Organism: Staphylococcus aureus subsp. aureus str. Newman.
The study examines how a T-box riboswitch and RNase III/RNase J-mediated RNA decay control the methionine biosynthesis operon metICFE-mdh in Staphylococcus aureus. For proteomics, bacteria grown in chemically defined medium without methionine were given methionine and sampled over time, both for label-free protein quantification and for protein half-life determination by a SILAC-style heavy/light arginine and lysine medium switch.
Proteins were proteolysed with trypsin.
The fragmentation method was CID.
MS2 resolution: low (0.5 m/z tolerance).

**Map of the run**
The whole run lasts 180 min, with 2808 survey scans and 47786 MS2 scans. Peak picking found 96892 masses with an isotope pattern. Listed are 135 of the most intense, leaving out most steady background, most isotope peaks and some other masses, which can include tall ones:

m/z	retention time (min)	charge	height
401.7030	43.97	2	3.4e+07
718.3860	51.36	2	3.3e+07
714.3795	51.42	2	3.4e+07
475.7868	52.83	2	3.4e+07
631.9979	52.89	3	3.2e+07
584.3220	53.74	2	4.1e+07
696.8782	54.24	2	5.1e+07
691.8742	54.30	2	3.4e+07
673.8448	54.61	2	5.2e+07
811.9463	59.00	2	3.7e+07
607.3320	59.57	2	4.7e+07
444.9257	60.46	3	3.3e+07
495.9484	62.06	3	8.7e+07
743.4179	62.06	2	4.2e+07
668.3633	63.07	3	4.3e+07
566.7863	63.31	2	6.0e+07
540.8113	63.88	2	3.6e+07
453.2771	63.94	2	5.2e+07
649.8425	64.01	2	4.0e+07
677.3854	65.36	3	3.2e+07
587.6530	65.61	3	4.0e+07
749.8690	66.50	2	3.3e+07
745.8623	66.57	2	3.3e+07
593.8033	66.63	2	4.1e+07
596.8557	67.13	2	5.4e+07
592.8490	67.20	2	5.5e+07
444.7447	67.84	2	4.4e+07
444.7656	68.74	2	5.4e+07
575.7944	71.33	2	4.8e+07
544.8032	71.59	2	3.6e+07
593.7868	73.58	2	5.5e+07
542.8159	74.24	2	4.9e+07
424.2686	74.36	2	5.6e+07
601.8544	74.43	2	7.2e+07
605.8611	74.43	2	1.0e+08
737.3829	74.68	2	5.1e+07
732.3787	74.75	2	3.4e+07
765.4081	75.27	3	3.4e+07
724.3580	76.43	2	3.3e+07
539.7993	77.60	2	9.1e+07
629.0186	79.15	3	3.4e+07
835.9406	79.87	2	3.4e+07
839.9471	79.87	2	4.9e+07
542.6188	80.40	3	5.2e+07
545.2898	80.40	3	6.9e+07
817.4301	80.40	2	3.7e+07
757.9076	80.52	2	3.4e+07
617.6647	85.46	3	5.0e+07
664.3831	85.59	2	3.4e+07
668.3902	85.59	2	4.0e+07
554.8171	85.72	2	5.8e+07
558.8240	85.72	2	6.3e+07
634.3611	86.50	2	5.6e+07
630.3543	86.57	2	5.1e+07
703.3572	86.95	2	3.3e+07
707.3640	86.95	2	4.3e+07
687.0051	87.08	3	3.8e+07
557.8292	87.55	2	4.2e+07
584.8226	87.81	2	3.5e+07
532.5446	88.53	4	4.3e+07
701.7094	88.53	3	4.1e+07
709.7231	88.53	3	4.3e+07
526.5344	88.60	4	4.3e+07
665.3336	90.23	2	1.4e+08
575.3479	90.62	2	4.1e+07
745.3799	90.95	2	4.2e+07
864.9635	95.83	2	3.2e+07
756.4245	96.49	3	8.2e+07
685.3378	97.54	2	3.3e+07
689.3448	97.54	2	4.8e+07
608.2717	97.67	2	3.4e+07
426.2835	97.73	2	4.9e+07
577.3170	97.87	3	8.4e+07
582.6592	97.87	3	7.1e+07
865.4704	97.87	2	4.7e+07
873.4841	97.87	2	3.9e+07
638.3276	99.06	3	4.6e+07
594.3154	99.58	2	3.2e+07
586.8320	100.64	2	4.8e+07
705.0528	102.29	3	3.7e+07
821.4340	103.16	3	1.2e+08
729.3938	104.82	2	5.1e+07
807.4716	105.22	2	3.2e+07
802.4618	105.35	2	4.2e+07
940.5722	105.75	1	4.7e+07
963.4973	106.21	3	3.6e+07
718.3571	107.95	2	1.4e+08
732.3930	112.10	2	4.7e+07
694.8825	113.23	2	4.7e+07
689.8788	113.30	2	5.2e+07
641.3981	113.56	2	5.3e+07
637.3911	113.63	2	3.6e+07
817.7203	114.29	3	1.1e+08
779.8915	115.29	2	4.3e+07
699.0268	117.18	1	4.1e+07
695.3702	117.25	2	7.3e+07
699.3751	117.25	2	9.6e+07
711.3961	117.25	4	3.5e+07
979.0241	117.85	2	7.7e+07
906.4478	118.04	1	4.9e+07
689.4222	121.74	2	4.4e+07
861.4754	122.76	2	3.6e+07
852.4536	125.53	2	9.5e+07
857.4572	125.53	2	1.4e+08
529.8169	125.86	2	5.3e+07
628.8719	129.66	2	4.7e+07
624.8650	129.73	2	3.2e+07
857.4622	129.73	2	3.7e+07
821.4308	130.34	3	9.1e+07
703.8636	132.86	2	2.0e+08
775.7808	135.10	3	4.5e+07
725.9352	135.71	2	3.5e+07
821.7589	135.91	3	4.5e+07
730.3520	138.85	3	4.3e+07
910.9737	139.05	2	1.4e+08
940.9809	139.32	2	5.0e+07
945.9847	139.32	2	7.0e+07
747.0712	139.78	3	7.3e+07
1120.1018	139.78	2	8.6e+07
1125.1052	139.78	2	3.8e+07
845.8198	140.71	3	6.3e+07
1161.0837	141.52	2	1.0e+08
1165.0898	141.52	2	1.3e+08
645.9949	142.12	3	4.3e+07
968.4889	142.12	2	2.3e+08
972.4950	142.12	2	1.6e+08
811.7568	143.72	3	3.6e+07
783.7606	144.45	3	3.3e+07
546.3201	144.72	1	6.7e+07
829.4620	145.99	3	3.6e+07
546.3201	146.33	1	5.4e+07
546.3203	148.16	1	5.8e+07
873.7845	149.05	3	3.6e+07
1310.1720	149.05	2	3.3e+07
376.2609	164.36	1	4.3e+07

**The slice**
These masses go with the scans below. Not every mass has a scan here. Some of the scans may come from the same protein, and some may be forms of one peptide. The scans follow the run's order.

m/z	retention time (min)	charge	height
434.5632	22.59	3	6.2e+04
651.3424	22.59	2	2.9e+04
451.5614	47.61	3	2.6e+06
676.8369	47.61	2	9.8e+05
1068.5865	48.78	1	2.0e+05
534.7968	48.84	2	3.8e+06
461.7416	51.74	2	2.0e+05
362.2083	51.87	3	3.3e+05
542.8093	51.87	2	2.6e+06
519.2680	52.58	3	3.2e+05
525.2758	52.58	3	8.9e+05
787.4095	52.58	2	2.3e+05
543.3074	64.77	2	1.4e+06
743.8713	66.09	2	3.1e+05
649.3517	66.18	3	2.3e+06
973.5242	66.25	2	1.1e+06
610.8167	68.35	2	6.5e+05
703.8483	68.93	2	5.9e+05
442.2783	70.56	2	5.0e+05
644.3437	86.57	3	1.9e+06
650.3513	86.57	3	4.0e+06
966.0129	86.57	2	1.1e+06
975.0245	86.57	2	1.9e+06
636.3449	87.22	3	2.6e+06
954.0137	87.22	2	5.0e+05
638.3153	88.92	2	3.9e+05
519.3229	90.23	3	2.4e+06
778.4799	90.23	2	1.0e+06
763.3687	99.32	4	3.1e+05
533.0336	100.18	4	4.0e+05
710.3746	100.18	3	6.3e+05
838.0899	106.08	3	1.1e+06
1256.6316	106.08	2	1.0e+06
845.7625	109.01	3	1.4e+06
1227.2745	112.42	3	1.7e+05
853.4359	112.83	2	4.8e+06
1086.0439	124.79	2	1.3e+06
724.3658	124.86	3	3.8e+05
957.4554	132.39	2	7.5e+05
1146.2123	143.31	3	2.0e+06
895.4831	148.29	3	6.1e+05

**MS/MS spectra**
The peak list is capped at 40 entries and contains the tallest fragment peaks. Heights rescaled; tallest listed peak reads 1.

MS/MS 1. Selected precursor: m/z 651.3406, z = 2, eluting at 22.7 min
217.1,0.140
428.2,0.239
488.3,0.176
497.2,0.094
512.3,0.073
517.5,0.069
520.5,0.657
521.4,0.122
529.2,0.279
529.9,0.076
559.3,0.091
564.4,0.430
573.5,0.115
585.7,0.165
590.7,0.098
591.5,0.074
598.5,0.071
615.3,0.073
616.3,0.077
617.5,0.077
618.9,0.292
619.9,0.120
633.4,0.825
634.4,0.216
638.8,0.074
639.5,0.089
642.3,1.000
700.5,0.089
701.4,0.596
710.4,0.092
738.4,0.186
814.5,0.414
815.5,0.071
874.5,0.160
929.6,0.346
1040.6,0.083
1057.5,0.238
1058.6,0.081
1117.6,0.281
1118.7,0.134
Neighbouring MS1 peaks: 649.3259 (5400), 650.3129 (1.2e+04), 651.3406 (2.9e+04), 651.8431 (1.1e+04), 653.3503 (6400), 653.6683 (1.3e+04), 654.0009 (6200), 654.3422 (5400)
Sequence: MIQDLHK[Label:13C(6)15N(2)]QDR[Label:13C(6)15N(4)], probability 99%
Matched peaks:
precursor-H2O++	642.3
y8-H2O++	520.5
y5	701.4
y4	564.4
y6	814.5
y7	929.6
b9	1117.6
y3	428.2
y8	1057.5
b6	738.4
b4	488.3
b7	874.5
a2	217.1
b9 M+1	1118.7
a6	710.4
b9++	559.3
y8-NH3	1040.6
y8 M+1	1058.6
y6 M+1	815.5

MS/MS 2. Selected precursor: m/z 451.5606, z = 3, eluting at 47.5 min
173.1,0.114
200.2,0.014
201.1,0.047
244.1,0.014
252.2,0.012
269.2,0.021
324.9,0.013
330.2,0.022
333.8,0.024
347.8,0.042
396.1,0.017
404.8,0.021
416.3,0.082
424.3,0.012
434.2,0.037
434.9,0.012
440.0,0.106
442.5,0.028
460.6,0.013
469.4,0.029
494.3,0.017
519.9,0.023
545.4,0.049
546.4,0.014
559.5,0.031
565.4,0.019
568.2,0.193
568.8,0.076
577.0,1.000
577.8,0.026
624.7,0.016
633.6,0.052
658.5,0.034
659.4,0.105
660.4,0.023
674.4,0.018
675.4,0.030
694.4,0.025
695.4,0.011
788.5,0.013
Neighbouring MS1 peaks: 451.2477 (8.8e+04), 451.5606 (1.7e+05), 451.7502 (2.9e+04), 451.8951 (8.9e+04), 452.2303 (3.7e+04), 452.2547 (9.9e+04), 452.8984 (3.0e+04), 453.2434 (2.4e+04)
Sequence: SLNHIENEFNK[Label:13C(6)15N(2)], probability 99%
Matched peaks:
y9++	577.0
y9-H2O++ or y9-NH3++	568.2
a2	173.1
y5	659.4
y3	416.3
y10++	633.6
y4	545.4
b2	201.1
b6++	347.8
b8++	469.4
b6	694.4
y5 M+1	660.4
y8++	519.9
y5++	330.2
y2	269.2
b7++	404.8
b5	565.4
y4 M+1	546.4
b6 M+1	695.4

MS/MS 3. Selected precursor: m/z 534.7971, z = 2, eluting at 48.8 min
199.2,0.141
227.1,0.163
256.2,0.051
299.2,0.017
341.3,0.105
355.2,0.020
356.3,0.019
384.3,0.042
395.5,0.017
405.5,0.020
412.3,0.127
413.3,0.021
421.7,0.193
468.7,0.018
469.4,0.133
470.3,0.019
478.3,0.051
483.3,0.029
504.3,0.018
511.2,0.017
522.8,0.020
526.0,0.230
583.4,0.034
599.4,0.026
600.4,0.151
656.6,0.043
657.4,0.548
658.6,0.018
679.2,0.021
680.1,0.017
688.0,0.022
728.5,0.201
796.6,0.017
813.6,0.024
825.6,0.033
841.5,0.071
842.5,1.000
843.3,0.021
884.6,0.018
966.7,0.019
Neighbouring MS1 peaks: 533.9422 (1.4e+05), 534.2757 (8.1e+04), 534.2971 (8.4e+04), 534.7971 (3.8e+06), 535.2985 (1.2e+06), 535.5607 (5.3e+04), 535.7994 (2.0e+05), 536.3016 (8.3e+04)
Sequence: LINAGMNVAR[Label:13C(6)15N(4)], probability 99%
Matched peaks:
y8	842.5
y6	657.4
precursor-H2O++	526.0
y7	728.5
y8++	421.7
b2	227.1
y5 or b6	600.4
a2	199.2
y4 or b5	469.4
b4	412.3
b3	341.3
y2	256.2
y9++	478.3
a4	384.3
y8-NH3	825.6
b8	813.6
b4 M+1	413.3
y6 M+1	658.6

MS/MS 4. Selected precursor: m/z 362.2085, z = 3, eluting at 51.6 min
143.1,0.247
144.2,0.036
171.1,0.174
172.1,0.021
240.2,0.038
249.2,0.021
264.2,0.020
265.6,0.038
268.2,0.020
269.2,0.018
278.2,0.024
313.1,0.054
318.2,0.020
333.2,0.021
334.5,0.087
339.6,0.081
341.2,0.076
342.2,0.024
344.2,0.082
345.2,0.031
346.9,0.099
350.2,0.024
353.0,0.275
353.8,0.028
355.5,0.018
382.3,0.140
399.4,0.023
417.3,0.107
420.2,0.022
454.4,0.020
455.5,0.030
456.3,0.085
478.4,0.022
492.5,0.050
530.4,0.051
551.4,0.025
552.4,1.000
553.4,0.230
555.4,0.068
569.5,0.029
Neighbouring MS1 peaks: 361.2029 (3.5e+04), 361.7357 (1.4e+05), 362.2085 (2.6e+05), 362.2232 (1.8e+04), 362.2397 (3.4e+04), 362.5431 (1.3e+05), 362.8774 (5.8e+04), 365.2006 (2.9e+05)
Sequence: RPSDVLEIR, probability 99%
Matched peaks:
b3++	171.1
y3	417.3
b4	456.3
b3	341.2
b5	555.4
y4	530.4
b5++	278.2

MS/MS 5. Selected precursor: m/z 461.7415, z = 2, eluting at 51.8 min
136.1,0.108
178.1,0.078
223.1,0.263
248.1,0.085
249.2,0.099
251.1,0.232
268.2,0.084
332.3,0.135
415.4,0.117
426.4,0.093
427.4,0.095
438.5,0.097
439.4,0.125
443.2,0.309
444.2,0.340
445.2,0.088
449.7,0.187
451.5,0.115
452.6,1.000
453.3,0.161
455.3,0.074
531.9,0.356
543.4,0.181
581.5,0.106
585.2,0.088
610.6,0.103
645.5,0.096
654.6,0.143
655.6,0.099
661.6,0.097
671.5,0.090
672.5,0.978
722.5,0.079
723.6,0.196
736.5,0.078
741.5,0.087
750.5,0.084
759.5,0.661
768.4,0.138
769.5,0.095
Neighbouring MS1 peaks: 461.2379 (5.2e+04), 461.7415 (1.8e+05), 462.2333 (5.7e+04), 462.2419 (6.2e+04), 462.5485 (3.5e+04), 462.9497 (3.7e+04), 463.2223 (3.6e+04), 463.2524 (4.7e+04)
Sequence: YSEQFLK[Label:13C(6)15N(2)], probability 99%
Matched peaks:
precursor-H2O++	452.6
y5	672.5
y6	759.5
a2	223.1
b2	251.1
y4	543.4
b6	768.4
y3	415.4
y6-H2O	741.5
b6-H2O	750.5
y2	268.2

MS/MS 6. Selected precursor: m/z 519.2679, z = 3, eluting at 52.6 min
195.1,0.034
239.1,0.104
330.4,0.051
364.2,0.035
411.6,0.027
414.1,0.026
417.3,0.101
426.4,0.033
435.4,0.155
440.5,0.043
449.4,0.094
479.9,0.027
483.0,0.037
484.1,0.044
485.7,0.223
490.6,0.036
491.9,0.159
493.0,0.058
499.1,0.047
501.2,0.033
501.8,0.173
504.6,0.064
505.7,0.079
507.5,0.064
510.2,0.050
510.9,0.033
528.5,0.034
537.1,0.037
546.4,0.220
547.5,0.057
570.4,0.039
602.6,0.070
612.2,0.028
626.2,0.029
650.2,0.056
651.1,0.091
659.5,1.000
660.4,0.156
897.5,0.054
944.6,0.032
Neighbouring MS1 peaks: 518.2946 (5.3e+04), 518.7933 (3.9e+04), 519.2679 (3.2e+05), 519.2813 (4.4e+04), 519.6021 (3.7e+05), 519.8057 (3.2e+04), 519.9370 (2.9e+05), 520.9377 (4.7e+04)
Sequence: THNMKDGIIELER, probability 99%
Matched peaks:
y5 or y11++	659.5
y12+++	485.7
y4	546.4
b2	239.1
y3	417.3
b8++	449.4
y10++	602.6
y4 M+1	547.5
b8	897.5
y5++	330.4
b10++	570.4
y9++	537.1
b6++	364.2
y8	944.6

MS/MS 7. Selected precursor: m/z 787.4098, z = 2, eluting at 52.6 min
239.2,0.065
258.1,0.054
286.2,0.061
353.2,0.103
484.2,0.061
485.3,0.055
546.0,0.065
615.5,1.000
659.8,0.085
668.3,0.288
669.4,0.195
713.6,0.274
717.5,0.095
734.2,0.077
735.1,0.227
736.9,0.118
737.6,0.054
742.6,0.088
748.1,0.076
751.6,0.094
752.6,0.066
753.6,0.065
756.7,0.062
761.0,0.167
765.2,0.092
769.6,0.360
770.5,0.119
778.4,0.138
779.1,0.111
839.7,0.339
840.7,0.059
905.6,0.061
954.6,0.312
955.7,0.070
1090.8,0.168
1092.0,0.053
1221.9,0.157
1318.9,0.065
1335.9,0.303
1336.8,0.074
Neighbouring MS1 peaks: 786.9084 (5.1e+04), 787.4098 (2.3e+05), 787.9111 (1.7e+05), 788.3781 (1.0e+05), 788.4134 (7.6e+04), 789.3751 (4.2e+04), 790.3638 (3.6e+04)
Sequence: THNMK[Label:13C(6)15N(2)]DGIIELER[Label:13C(6)15N(4)], probability 99%
Matched peaks:
y7	839.7
y8	954.6
y11	1335.9
y11++	668.3
y9	1090.8
y10	1221.9
precursor-H2O++	778.4
y12++	736.9
b3	353.2
b6-H2O	717.5
y11-H2O++	659.8
y11 M+1	1336.8
y8 M+1	955.7
y9++	546.0
y11-NH3	1318.9
b2	239.2
b4	484.2
b8	905.6
y7 M+1	840.7
y9 M+1	1092.0

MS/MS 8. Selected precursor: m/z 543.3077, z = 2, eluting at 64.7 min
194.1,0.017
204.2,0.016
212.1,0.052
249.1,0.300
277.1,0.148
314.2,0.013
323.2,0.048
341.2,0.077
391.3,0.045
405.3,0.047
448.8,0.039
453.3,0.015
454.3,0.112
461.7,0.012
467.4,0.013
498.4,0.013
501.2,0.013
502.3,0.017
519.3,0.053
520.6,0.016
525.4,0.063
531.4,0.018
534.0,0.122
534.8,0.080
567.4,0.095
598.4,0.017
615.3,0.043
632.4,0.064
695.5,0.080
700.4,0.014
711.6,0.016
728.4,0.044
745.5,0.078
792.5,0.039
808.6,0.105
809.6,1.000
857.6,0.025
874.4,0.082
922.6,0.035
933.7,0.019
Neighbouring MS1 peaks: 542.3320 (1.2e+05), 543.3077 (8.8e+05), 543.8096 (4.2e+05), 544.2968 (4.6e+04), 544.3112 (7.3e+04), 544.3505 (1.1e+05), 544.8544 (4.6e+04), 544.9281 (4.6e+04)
Sequence: YINQILEGK[Label:13C(6)15N(2)], probability 99%
Matched peaks:
y7	809.6
a2	249.1
b2	277.1
precursor-H2O++	534.0
y4	454.3
y5	567.4
b7	874.4
y6	695.5
b6	745.5
y3	341.2
b5	632.4
b4	519.3
y2	212.1
y3-H2O	323.2
y7++	405.3
b3	391.3
b6-NH3	728.4
b5-NH3	615.3
y7-NH3	792.5
y8	922.6
b7-NH3	857.6

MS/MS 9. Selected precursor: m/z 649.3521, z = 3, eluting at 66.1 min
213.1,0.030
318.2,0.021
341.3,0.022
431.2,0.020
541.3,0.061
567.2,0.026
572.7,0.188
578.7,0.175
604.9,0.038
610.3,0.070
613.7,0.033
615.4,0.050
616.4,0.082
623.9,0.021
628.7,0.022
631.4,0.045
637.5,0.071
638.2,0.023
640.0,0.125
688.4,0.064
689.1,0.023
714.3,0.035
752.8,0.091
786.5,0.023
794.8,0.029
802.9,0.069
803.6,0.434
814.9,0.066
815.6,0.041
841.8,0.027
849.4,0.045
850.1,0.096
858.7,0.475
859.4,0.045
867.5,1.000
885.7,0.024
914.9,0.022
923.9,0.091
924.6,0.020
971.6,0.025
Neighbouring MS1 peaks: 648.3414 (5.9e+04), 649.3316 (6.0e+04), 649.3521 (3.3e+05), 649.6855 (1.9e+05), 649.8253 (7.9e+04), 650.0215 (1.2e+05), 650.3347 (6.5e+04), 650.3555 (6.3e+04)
Sequence: VLQTEEQVDK[Label:13C(6)15N(2)]NIEGISK[Label:13C(6)15N(2)], probability 90%
Matched peaks:
y15++	867.5
y15-H2O++	858.7
y14++	803.6
y15-H2O+++	572.7
y15+++	578.7
y13++	752.8
y16++	923.9
y16+++	616.4
y12++	688.4
y5	541.3
b2	213.1
b3	341.3
y11++	623.9

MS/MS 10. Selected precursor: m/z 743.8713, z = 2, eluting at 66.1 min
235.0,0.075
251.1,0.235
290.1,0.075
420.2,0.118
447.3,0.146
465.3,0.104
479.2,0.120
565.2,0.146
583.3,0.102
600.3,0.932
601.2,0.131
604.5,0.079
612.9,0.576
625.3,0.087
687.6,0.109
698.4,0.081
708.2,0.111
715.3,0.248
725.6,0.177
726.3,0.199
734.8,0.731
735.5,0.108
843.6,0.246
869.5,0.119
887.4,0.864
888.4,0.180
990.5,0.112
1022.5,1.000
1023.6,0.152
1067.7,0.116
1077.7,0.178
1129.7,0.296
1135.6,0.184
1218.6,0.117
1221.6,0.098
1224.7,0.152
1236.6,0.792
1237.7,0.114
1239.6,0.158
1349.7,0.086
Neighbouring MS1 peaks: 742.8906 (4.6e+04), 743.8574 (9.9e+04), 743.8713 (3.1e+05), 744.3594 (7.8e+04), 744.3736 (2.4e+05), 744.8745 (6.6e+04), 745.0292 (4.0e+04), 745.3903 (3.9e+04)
Sequence: YVFSFKDPNANGK, probability 99%
Matched peaks:
y6	600.3
b7	887.4
precursor-H2O++	734.8
y11++	612.9
y7	715.3
y8	843.6
b7 M+1	888.4
y10	1077.7
y11	1224.7
y6 M+1	601.2
b4-H2O	479.2
b7-H2O	869.5
y9	990.5
y6-NH3	583.3
y7-NH3	698.4
a2	235.0

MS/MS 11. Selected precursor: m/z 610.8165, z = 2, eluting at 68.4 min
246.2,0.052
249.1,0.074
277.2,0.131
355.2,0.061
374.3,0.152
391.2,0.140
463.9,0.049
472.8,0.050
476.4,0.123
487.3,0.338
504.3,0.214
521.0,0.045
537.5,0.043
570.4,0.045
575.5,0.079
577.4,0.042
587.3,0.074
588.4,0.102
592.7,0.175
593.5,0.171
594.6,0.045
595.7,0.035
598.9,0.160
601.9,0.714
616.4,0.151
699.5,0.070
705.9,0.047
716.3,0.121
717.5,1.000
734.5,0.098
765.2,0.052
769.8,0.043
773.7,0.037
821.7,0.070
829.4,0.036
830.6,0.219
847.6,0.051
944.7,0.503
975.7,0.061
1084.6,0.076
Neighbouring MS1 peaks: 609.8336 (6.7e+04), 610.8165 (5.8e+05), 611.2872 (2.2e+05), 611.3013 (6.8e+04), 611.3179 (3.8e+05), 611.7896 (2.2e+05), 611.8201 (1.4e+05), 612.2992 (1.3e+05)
Sequence: FENLTEIQAR, probability 99%
Matched peaks:
y6	717.5
precursor-H2O++	601.9
y8	944.7
y4 or b4-NH3	487.3
y7	830.6
b4	504.3
y3 or b3-NH3	374.3
y5	616.4
b3	391.2
b2	277.2
a4	476.4
b6-H2O	716.3
b5-NH3	588.4
b6	734.5
a2	249.1
b5-H2O	587.3
y6-H2O	699.5
b8	975.7
y2	246.2
b7	847.6
y8++	472.8
y8-H2O++	463.9
y9++	537.5
a5	577.4

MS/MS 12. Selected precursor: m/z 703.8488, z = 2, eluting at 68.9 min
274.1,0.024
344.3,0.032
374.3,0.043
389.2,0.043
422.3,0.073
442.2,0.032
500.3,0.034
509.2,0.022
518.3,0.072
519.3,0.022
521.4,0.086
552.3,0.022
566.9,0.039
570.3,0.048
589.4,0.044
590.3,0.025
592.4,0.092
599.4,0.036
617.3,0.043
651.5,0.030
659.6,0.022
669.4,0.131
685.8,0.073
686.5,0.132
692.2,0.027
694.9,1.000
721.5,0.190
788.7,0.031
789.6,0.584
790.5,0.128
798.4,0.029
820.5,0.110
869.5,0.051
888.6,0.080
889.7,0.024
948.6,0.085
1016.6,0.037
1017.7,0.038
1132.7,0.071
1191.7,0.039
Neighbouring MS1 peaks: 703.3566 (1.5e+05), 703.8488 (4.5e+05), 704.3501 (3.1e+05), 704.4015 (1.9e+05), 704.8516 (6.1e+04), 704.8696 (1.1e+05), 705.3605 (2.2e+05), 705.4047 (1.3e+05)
Sequence: QSNEQVEAFLNK, probability 99%
Matched peaks:
precursor-H2O++	694.9
y6	721.5
b6	686.5
b6-NH3	669.4
y7	820.5
y5	592.4
y4	521.4
y8	948.6
b8-NH3	869.5
b5-NH3	570.3
y3	374.3
y10	1191.7
b9-NH3	1016.6
b4-NH3	442.2
b7-NH3	798.4

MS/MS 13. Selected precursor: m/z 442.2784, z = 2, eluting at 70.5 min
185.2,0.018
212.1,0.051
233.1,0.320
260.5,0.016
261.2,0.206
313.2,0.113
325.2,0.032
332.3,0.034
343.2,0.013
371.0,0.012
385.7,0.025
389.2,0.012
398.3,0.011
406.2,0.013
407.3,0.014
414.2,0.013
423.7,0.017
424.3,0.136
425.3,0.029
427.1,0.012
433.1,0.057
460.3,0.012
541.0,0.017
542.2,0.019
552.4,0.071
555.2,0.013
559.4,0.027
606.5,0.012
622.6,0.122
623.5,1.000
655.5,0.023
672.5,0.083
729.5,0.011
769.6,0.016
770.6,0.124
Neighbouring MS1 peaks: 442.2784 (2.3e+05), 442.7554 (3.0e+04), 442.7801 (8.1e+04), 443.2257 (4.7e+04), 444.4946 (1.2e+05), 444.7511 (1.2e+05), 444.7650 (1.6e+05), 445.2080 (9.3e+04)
Sequence: LFAQVLGK[Label:13C(6)15N(2)], probability 99%
Matched peaks:
y6	623.5
a2	233.1
b2	261.2
y4	424.3
y7	770.6
b6	672.5
y5	552.4
y2	212.1
b3	332.3
y3	325.2
y4 M+1	425.3
b5	559.4
y7++	385.7
b6-NH3	655.5
b4	460.3

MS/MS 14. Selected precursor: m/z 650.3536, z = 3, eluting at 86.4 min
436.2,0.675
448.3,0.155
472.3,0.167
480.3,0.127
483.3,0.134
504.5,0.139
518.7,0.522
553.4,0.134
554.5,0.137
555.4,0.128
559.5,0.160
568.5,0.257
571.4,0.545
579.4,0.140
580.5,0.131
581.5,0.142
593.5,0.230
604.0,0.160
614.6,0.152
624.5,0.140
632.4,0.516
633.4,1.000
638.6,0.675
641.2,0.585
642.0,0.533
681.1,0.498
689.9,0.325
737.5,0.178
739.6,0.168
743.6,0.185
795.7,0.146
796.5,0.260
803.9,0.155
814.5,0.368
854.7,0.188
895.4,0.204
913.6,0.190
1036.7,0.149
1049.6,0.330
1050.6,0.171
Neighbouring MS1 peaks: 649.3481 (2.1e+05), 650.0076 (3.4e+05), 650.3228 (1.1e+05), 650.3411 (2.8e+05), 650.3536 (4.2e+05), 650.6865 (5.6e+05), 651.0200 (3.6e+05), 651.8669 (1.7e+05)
Sequence: K[Label:13C(6)15N(2)]STDALLNNAVATAVETGR[Label:13C(6)15N(4)], probability 99%
Matched peaks:
y5	571.4
b10++	518.7
b14-H2O++	681.1
y8	814.5
b14++	689.9
y8-H2O	796.5
b11++	568.5
y9	913.6
b17++ or y17-H2O++	854.7
y7	743.6
b7	737.5
b15++	739.6
y4	472.3
b11-H2O++	559.5
b12++	604.0
b10	1036.7
b6	624.5
y5-H2O	553.4
b9++ or a5	483.3

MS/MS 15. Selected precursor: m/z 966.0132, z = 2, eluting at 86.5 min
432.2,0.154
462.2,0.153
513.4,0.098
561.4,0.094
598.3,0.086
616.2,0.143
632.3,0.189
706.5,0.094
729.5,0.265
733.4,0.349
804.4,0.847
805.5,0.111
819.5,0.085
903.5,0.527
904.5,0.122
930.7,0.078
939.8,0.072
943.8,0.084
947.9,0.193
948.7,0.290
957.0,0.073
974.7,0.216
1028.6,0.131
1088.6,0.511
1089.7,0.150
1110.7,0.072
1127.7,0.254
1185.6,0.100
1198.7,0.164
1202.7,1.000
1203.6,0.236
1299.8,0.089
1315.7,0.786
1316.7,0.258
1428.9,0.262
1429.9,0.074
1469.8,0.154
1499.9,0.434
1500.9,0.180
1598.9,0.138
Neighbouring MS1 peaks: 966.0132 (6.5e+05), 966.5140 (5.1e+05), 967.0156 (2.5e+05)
Sequence: KSTDALLNNAVATAVETGR, probability 99%
Matched peaks:
y12	1202.7
y8	804.4
y13	1315.7
y9	903.5
y11	1088.6
y15	1499.9
y7	733.4
b7	729.5
y14	1428.9
y13 M+1	1316.7
b11	1127.7
y12 M+1	1203.6
y10	974.7
y6	632.3
y15 M+1	1500.9
b12	1198.7
b4	432.2
b15	1469.8
y4	462.2
y11 M+1	1089.7
b6	616.2
b16	1598.9
b10	1028.6
y9 M+1	904.5
y8 M+1	805.5
y12-NH3	1185.6
y5	561.4
b13	1299.8
b6-H2O	598.3
y14 M+1	1429.9
precursor-H2O++	957.0
b11-NH3	1110.7

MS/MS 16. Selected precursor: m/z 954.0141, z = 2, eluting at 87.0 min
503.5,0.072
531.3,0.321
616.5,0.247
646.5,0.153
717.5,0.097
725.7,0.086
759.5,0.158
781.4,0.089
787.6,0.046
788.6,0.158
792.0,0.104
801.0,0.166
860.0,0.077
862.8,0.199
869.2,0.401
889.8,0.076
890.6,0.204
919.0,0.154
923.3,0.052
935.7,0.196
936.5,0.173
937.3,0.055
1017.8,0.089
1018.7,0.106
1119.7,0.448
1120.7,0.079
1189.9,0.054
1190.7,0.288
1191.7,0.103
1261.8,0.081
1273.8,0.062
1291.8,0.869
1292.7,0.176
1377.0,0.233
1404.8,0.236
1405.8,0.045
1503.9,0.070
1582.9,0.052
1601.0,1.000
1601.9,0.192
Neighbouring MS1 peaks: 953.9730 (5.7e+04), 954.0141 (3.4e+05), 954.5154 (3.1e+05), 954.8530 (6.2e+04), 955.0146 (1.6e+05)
Sequence: LGK[Label:13C(6)15N(2)]PVITATQMLDSMQR[Label:13C(6)15N(4)], probability 99%
Matched peaks:
y14	1601.0
y11	1291.8
y9	1119.7
y15++	869.2
y4	531.3
y10	1190.7
b6	616.5
y12	1404.8
b13	1377.0
y7	890.6
y14 M+1	1601.9
y11 M+1	1292.7
y14++	801.0
y6	759.5
b8	788.6
y5	646.5
y8	1018.7
y14-H2O++	792.0
y10 M+1	1191.7
b7	717.5
b10	1017.8
b12	1261.8
y9 M+1	1120.7
y15-H2O++	860.0
b9	889.8
b5	503.5
y13	1503.9
y11-H2O	1273.8
y14-H2O	1582.9
y12 M+1	1405.8

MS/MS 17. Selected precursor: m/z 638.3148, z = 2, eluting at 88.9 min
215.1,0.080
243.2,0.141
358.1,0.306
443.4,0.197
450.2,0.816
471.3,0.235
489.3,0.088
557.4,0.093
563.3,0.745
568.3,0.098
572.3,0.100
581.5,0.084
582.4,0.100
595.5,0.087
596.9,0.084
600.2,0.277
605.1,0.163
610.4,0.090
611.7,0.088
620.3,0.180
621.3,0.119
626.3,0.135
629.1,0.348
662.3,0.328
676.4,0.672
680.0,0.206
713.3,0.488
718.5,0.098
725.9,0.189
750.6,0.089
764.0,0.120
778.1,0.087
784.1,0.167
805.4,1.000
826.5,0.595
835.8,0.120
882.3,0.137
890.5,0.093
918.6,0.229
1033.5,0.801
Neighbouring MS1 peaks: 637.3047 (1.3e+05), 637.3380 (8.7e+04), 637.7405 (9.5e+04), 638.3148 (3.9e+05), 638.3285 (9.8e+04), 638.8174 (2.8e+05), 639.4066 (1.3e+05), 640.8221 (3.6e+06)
Sequence: LEDIELIC[Carbamidomethyl]DR, probability 99%
Matched peaks:
y6	805.4
y3	450.2
y8	1033.5
y4	563.3
y5	676.4
b7	826.5
b6	713.3
precursor-H2O++	629.1
b3	358.1
b5	600.2
b4	471.3
y7	918.6
a4	443.4
b2	243.2
a5	572.3
a2	215.1

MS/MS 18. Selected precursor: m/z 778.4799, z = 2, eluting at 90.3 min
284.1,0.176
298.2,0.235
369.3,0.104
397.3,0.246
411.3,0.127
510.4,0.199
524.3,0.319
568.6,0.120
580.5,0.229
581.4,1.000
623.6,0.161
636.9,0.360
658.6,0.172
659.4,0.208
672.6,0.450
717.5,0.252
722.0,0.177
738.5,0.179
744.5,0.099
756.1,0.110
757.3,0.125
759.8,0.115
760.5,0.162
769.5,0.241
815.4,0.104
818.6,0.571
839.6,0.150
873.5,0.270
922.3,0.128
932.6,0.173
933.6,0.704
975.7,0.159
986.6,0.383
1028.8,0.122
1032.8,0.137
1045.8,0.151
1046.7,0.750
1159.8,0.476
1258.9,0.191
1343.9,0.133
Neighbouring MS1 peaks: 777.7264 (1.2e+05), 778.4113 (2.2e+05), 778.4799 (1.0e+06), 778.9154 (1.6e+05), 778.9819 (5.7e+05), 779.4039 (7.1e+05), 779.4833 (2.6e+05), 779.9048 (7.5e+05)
Sequence: IVAILLDTK[Label:13C(6)15N(2)]GPEIR[Label:13C(6)15N(4)], probability 99%
Matched peaks:
y5	581.4
y9	1046.7
y8	933.6
y7	818.6
y10	1159.8
y12++	672.6
y11++	636.9
y4	524.3
y6	717.5
b4	397.3
precursor-H2O++	769.5
y2	298.2
y10++	580.5
b5	510.4
b12	1258.9
b7	738.5
y13++	722.0
b3	284.1
b6	623.6
b9	975.7
b8	839.6
b10	1032.8
y12	1343.9
a4	369.3

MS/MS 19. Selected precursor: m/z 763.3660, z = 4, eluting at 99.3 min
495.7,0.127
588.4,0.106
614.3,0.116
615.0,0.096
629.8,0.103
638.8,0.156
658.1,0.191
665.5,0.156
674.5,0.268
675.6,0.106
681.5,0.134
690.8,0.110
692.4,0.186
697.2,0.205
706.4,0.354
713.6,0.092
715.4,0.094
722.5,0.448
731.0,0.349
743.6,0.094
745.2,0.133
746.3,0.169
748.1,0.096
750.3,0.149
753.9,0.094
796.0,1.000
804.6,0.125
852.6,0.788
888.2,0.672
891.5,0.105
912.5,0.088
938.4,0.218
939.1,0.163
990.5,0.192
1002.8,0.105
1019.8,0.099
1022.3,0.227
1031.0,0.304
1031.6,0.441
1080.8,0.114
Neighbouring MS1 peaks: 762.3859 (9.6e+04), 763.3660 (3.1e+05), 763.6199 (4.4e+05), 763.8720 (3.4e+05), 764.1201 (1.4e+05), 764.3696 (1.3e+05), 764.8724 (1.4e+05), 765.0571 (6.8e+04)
Sequence: WNHNEPLVGQTALFESGAHFNPSQGFR[Label:13C(6)15N(4)], probability 99%
Matched peaks:
y14++	796.0
y15++	852.6
y16++	888.2
y13++	722.5
b13++	731.0
y19++	1031.0
b12++	674.5
y17++	938.4
b19+++	697.2
b8	990.5
b20+++	746.3
b11++	638.8
b8++	495.7
b14++	804.6
y11++	614.3
y20++	1080.8
b10++	588.4
y18++	1002.8
b7	891.5
b16++	912.5

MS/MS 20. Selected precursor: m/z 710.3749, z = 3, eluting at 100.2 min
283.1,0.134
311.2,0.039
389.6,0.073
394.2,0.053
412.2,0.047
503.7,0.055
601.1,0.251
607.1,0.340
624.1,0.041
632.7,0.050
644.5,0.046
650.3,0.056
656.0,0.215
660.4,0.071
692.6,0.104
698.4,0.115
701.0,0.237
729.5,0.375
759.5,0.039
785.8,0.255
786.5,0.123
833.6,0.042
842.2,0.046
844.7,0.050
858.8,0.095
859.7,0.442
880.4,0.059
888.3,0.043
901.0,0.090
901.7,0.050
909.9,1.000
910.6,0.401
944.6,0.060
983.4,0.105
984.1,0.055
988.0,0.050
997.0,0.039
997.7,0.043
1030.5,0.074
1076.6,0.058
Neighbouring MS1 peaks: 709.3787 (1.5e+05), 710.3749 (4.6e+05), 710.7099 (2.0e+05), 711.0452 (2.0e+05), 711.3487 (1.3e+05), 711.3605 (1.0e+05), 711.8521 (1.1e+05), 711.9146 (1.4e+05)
Sequence: YFTFLGK[Label:13C(6)15N(2)]EEIDR[Label:13C(6)15N(4)]LEQSK[Label:13C(6)15N(2)], probability 99%
Matched peaks:
y15++	909.9
y14++	859.7
b6 or y12++	729.5
y15+++	607.1
y13++	785.8
y15-H2O+++	601.1
y11++	701.0
y16+++	656.0
a2	283.1
y16++	983.4
y15-H2O++	901.0
b15++	944.6
b14++	880.4
y8++	503.7
b3-H2O	394.2
y10++	632.7
b16++	988.0
b3	412.2
b2	311.2
b12++	759.5

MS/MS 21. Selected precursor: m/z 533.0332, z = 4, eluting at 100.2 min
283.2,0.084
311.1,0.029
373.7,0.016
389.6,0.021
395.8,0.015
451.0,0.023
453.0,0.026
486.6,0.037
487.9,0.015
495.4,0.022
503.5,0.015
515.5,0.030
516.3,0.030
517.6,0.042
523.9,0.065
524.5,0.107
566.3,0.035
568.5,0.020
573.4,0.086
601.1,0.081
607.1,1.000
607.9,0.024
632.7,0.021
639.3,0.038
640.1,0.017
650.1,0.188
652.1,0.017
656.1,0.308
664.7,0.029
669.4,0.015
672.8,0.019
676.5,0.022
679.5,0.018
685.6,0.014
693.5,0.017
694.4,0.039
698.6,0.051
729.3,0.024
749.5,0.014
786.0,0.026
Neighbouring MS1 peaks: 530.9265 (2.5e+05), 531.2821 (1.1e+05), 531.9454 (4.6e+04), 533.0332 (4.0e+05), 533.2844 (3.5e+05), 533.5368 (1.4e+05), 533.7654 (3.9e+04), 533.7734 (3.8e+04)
Same neutral mass as scan 20, at another charge and at about the same time. Shared peaks include scan 20's b2, y10++, y13++, y15+++ and y16+++.
Sequence: YFTFLGK[Label:13C(6)15N(2)]EEIDR[Label:13C(6)15N(4)]LEQSK[Label:13C(6)15N(2)], probability 99%
Matched peaks:
y15+++	607.1
y16+++	656.1
y16-H2O+++	650.1
y13+++	524.5
y14+++	573.4
a2	283.2
y15-H2O+++	601.1
b2	311.1
y13++	786.0
b11++	676.5
y10++	632.7
y9++	568.5

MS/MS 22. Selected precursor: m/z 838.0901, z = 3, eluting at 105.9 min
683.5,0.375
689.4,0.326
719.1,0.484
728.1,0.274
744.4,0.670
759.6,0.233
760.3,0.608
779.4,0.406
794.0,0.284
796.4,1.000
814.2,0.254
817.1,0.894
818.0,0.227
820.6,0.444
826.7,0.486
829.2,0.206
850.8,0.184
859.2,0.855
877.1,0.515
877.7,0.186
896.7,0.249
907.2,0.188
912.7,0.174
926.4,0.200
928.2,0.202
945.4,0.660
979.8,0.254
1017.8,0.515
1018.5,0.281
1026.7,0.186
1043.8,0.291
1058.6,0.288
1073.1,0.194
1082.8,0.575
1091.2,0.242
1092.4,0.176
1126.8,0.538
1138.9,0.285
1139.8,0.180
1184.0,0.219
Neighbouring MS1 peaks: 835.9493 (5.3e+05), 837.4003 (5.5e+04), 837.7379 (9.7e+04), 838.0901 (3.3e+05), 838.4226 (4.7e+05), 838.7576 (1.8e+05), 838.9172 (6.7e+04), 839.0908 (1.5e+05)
Sequence: NQALQQLPNFQTALNAANNEANK, probability 90%
Matched peaks:
b7	796.4
y16++	859.2
y9	945.4
y7	760.3
b21++	1126.8
b16++	877.1
b13-H2O++	719.1
b7-NH3	779.4
b6 or b12-H2O++	683.5
y6	689.4
y19++	1043.8
y10	1058.6
b13++	728.1
y18++	979.8
b20++ or y20-H2O++	1091.2
b19++	1026.7
b17++	912.7

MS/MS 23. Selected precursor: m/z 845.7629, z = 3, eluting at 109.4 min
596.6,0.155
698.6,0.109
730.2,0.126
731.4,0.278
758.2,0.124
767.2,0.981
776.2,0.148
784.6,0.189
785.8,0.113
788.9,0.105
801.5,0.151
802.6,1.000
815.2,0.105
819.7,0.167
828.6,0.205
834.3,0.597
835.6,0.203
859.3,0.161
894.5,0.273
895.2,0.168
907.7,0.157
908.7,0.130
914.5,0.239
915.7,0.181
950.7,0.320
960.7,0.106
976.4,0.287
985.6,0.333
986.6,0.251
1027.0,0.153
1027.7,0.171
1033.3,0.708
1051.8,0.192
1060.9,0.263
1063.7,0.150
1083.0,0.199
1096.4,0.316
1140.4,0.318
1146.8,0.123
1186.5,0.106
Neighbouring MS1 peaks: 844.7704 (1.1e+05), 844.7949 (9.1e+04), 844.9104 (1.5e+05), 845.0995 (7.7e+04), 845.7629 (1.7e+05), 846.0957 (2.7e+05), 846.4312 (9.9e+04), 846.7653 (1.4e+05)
Sequence: QQDVNYALAPEDKIDGEFTIIR, probability 99%
Matched peaks:
y14++	802.6
y13++	767.2
y18++	1033.3
b9-H2O	985.6
y8	950.7
y20++	1140.4
y17++	976.4
b6-NH3	731.4
y16++	894.5
b9-H2O M+1	986.6
b8-H2O	914.5
y7	835.6
y19++	1083.0
b14-H2O++	784.6
b7	819.7
y15++	859.3
y10++	596.6
b7-H2O	801.5
y9	1063.7

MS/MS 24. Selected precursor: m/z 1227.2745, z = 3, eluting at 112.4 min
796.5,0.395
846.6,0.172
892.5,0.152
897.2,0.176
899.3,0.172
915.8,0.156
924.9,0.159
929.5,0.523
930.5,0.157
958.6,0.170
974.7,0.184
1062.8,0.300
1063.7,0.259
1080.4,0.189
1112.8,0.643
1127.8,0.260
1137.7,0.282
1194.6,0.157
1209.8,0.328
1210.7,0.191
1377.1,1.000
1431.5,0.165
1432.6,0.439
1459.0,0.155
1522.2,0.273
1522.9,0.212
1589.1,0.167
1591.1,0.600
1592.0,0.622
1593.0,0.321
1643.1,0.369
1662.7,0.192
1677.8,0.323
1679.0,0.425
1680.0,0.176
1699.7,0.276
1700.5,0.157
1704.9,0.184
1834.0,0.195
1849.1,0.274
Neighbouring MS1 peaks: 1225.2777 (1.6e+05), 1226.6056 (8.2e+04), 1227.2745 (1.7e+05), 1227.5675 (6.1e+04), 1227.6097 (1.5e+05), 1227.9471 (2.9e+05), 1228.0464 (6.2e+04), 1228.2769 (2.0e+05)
Sequence: NIESGHYQPTTTQVFEGLSPENLYQAHQLLEK[Label:13C(6)15N(2)], probability 90%
Matched peaks:
y13 M+1	1592.0
y13	1591.1
b8	929.5
y14	1677.8
y18++	1062.8
y9	1137.7
y26++ or b27++	1522.2
y29++	1662.7
y8	974.7
y7	846.6
y25-H2O++	1431.5
y16++	924.9
b8 M+1	930.5
y16-H2O++	915.8

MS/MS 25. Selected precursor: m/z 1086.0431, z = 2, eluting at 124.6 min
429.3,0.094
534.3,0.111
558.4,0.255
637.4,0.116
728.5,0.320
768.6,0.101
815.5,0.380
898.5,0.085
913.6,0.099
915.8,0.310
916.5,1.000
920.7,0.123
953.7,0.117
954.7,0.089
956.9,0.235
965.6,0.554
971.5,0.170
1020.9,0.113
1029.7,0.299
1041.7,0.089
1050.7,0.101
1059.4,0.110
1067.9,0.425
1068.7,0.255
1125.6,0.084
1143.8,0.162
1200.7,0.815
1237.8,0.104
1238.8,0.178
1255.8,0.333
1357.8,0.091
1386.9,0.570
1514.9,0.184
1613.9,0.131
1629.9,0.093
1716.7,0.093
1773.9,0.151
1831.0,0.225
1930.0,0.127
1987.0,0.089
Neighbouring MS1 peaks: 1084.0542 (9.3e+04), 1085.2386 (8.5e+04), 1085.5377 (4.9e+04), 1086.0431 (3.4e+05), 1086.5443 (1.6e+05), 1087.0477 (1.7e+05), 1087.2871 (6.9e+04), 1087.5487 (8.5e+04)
Sequence: IQVGGSDQWGNITSGIELMR[Label:13C(6)15N(4)], probability 99%
Matched peaks:
y8	916.5
y11	1200.7
y12	1386.9
y18++	965.6
y7	815.5
b12	1255.8
y6	728.5
y17++	915.8
y9 or y19++	1029.7
y4	558.4
y17	1831.0
y13	1514.9
b12-NH3	1238.8
b9	971.5
y10	1143.8
y16	1773.9
b16	1613.9
y18	1930.0
b12-H2O	1237.8
b8-NH3	768.6
y3	429.3
y14	1629.9
b19	1987.0
y8-H2O	898.5
b11-NH3	1125.6

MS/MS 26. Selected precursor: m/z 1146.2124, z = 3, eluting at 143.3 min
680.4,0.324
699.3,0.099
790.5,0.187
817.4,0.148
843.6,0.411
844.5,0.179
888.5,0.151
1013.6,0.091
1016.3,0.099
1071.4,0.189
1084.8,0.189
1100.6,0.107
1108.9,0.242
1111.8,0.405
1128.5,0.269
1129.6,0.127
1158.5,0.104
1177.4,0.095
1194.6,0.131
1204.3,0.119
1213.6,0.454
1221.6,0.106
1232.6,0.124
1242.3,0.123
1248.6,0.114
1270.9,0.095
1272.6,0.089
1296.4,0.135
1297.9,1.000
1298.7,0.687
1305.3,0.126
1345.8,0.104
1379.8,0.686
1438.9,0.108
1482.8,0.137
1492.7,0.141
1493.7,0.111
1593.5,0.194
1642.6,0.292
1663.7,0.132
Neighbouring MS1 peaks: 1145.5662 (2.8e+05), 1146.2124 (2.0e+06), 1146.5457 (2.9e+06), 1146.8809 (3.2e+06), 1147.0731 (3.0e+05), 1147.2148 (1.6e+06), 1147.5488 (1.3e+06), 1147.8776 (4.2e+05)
Sequence: AEASDVANAIYDGTDAVMLSGETAAGLYPEEAVK[Label:13C(6)15N(2)], probability 60%; or anything else, probability 40%
Matched peaks:
b27++	1297.9
y7	843.6
y6	680.4
y22++	1108.9
y10	1084.8
y7 M+1	844.5
b17	1663.7
b24++	1177.4
y9	1013.6

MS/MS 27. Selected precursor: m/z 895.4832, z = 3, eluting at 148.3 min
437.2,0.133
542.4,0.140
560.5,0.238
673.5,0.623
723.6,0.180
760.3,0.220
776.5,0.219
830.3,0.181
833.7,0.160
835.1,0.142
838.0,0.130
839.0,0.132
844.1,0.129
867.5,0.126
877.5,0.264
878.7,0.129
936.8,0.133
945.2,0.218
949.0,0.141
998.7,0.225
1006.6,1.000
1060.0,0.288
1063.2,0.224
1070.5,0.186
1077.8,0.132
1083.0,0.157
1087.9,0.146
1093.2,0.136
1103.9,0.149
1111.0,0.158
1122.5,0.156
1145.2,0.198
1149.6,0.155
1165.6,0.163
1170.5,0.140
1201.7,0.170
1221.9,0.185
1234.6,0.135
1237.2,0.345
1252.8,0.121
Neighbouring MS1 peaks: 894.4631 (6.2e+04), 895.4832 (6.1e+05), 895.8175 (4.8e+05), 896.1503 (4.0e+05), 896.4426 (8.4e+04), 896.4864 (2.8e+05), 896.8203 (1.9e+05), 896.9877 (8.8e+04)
Sequence: IADFLIPTYSYVSVIELSNYLAGK[Label:13C(6)15N(2)], probability 60%; or anything else, probability 40%
Matched peaks:
y18++ or b18++	1006.6
y6 or b6	673.5
b22++	1237.2
b5	560.5
y19++	1063.2
y7	760.3
b14-H2O++	776.5
b20++	1145.2
b21++	1201.7
b5-H2O or y5-NH3	542.4

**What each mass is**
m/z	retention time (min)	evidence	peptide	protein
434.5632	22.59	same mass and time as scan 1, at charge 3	MIQDLHK[Label:13C(6)15N(2)]QDR[Label:13C(6)15N(4)]	rbfA
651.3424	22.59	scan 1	MIQDLHK[Label:13C(6)15N(2)]QDR[Label:13C(6)15N(4)]	rbfA
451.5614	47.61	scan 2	SLNHIENEFNK[Label:13C(6)15N(2)]	chdC
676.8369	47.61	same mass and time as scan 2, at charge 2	SLNHIENEFNK[Label:13C(6)15N(2)]	chdC
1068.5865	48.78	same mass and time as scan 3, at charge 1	LINAGMNVAR[Label:13C(6)15N(4)]	pyk
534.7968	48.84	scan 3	LINAGMNVAR[Label:13C(6)15N(4)]	pyk
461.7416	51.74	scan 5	YSEQFLK[Label:13C(6)15N(2)]	Uncharacterized protein (A0A0H3K9S4)
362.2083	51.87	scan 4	RPSDVLEIR	pyk
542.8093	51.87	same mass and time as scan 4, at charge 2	RPSDVLEIR	pyk
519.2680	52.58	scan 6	THNMKDGIIELER	pyk
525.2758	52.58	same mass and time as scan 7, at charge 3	THNMK[Label:13C(6)15N(2)]DGIIELER[Label:13C(6)15N(4)]	pyk
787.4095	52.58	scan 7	THNMK[Label:13C(6)15N(2)]DGIIELER[Label:13C(6)15N(4)]	pyk
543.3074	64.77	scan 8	YINQILEGK[Label:13C(6)15N(2)]	Uncharacterized protein (A0A0H3KAA6)
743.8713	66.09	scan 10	YVFSFKDPNANGK	Uncharacterized protein (A0A0H3KA57)
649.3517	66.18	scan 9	VLQTEEQVDK[Label:13C(6)15N(2)]NIEGISK[Label:13C(6)15N(2)]	tyrS
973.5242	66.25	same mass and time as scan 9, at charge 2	VLQTEEQVDK[Label:13C(6)15N(2)]NIEGISK[Label:13C(6)15N(2)]	tyrS
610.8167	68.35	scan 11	FENLTEIQAR	Uncharacterized protein (A0A0H3KAA6)
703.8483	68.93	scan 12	QSNEQVEAFLNK	Uncharacterized protein (A0A0H3KAA6)
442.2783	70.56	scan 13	LFAQVLGK[Label:13C(6)15N(2)]	ABC transporter ATP-binding protein (A0A0H3K9G3)
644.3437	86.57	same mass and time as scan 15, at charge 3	KSTDALLNNAVATAVETGR	pyk
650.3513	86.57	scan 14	K[Label:13C(6)15N(2)]STDALLNNAVATAVETGR[Label:13C(6)15N(4)]	pyk
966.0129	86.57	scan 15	KSTDALLNNAVATAVETGR	pyk
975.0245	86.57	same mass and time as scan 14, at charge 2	K[Label:13C(6)15N(2)]STDALLNNAVATAVETGR[Label:13C(6)15N(4)]	pyk
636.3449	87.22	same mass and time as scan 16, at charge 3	LGK[Label:13C(6)15N(2)]PVITATQMLDSMQR[Label:13C(6)15N(4)]	pyk
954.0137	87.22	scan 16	LGK[Label:13C(6)15N(2)]PVITATQMLDSMQR[Label:13C(6)15N(4)]	pyk
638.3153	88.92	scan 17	LEDIELIC[Carbamidomethyl]DR	ABC transporter ATP-binding protein (A0A0H3K9G3)
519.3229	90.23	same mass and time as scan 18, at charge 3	IVAILLDTK[Label:13C(6)15N(2)]GPEIR[Label:13C(6)15N(4)]	pyk
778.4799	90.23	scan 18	IVAILLDTK[Label:13C(6)15N(2)]GPEIR[Label:13C(6)15N(4)]	pyk
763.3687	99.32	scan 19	WNHNEPLVGQTALFESGAHFNPSQGFR[Label:13C(6)15N(4)]	Uncharacterized protein (A0A0H3K9S4)
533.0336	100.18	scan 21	YFTFLGK[Label:13C(6)15N(2)]EEIDR[Label:13C(6)15N(4)]LEQSK[Label:13C(6)15N(2)]	tyrS
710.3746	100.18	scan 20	YFTFLGK[Label:13C(6)15N(2)]EEIDR[Label:13C(6)15N(4)]LEQSK[Label:13C(6)15N(2)]	tyrS
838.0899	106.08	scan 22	NQALQQLPNFQTALNAANNEANK	Uncharacterized protein (A0A0H3KA57)
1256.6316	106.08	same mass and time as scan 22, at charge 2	NQALQQLPNFQTALNAANNEANK	Uncharacterized protein (A0A0H3KA57)
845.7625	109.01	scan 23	QQDVNYALAPEDKIDGEFTIIR	tyrS
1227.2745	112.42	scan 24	NIESGHYQPTTTQVFEGLSPENLYQAHQLLEK[Label:13C(6)15N(2)]	Zinc-type alcohol dehydrogenase-like protein (A0A0H3K9W7)
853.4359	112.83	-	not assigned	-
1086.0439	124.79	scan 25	IQVGGSDQWGNITSGIELMR[Label:13C(6)15N(4)]	tyrS
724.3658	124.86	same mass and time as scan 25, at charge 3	IQVGGSDQWGNITSGIELMR[Label:13C(6)15N(4)]	tyrS
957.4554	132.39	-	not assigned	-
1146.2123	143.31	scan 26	AEASDVANAIYDGTDAVMLSGETAAGLYPEEAVK[Label:13C(6)15N(2)] (uncertain)	pyk, if the peptide is right
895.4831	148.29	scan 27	IADFLIPTYSYVSVIELSNYLAGK[Label:13C(6)15N(2)] (uncertain)	chdC, if the peptide is right

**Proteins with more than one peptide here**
- Scans 3, 4, 6, 7, 14, 15, 16 and 18: 6 peptides of Pyruvate kinase (pyk, Q99TG5). These scans cover residues 23-32, 60-86, 196-204, 269-285 and 425-443 of its 585 residues. Scan 26 may belong here too.
- Scans 5 and 19: 2 peptides of Uncharacterized protein (NWMN_2045, A0A0H3K9S4). These scans cover residues 17-43 and 441-447 of its 457 residues.
- Scans 8, 11 and 12: 3 peptides of Uncharacterized protein (NWMN_2348, A0A0H3KAA6). These scans cover residues 5-16, 97-106 and 186-194 of its 199 residues.
- Scans 9, 20, 21, 23 and 25: 4 peptides of Tyrosine--tRNA ligase (tyrS, A6QHR2). These scans cover residues 89-105, 189-208, 270-286 and 387-408 of its 420 residues.
- Scans 10 and 22: 2 peptides of Uncharacterized protein (NWMN_2270, A0A0H3KA57). These scans cover residues 132-154 and 176-188 of its 209 residues.
- Scans 13 and 17: 2 peptides of ABC transporter ATP-binding protein (NWMN_1867, A0A0H3K9G3). These scans cover residues 86-93 and 180-189 of its 290 residues.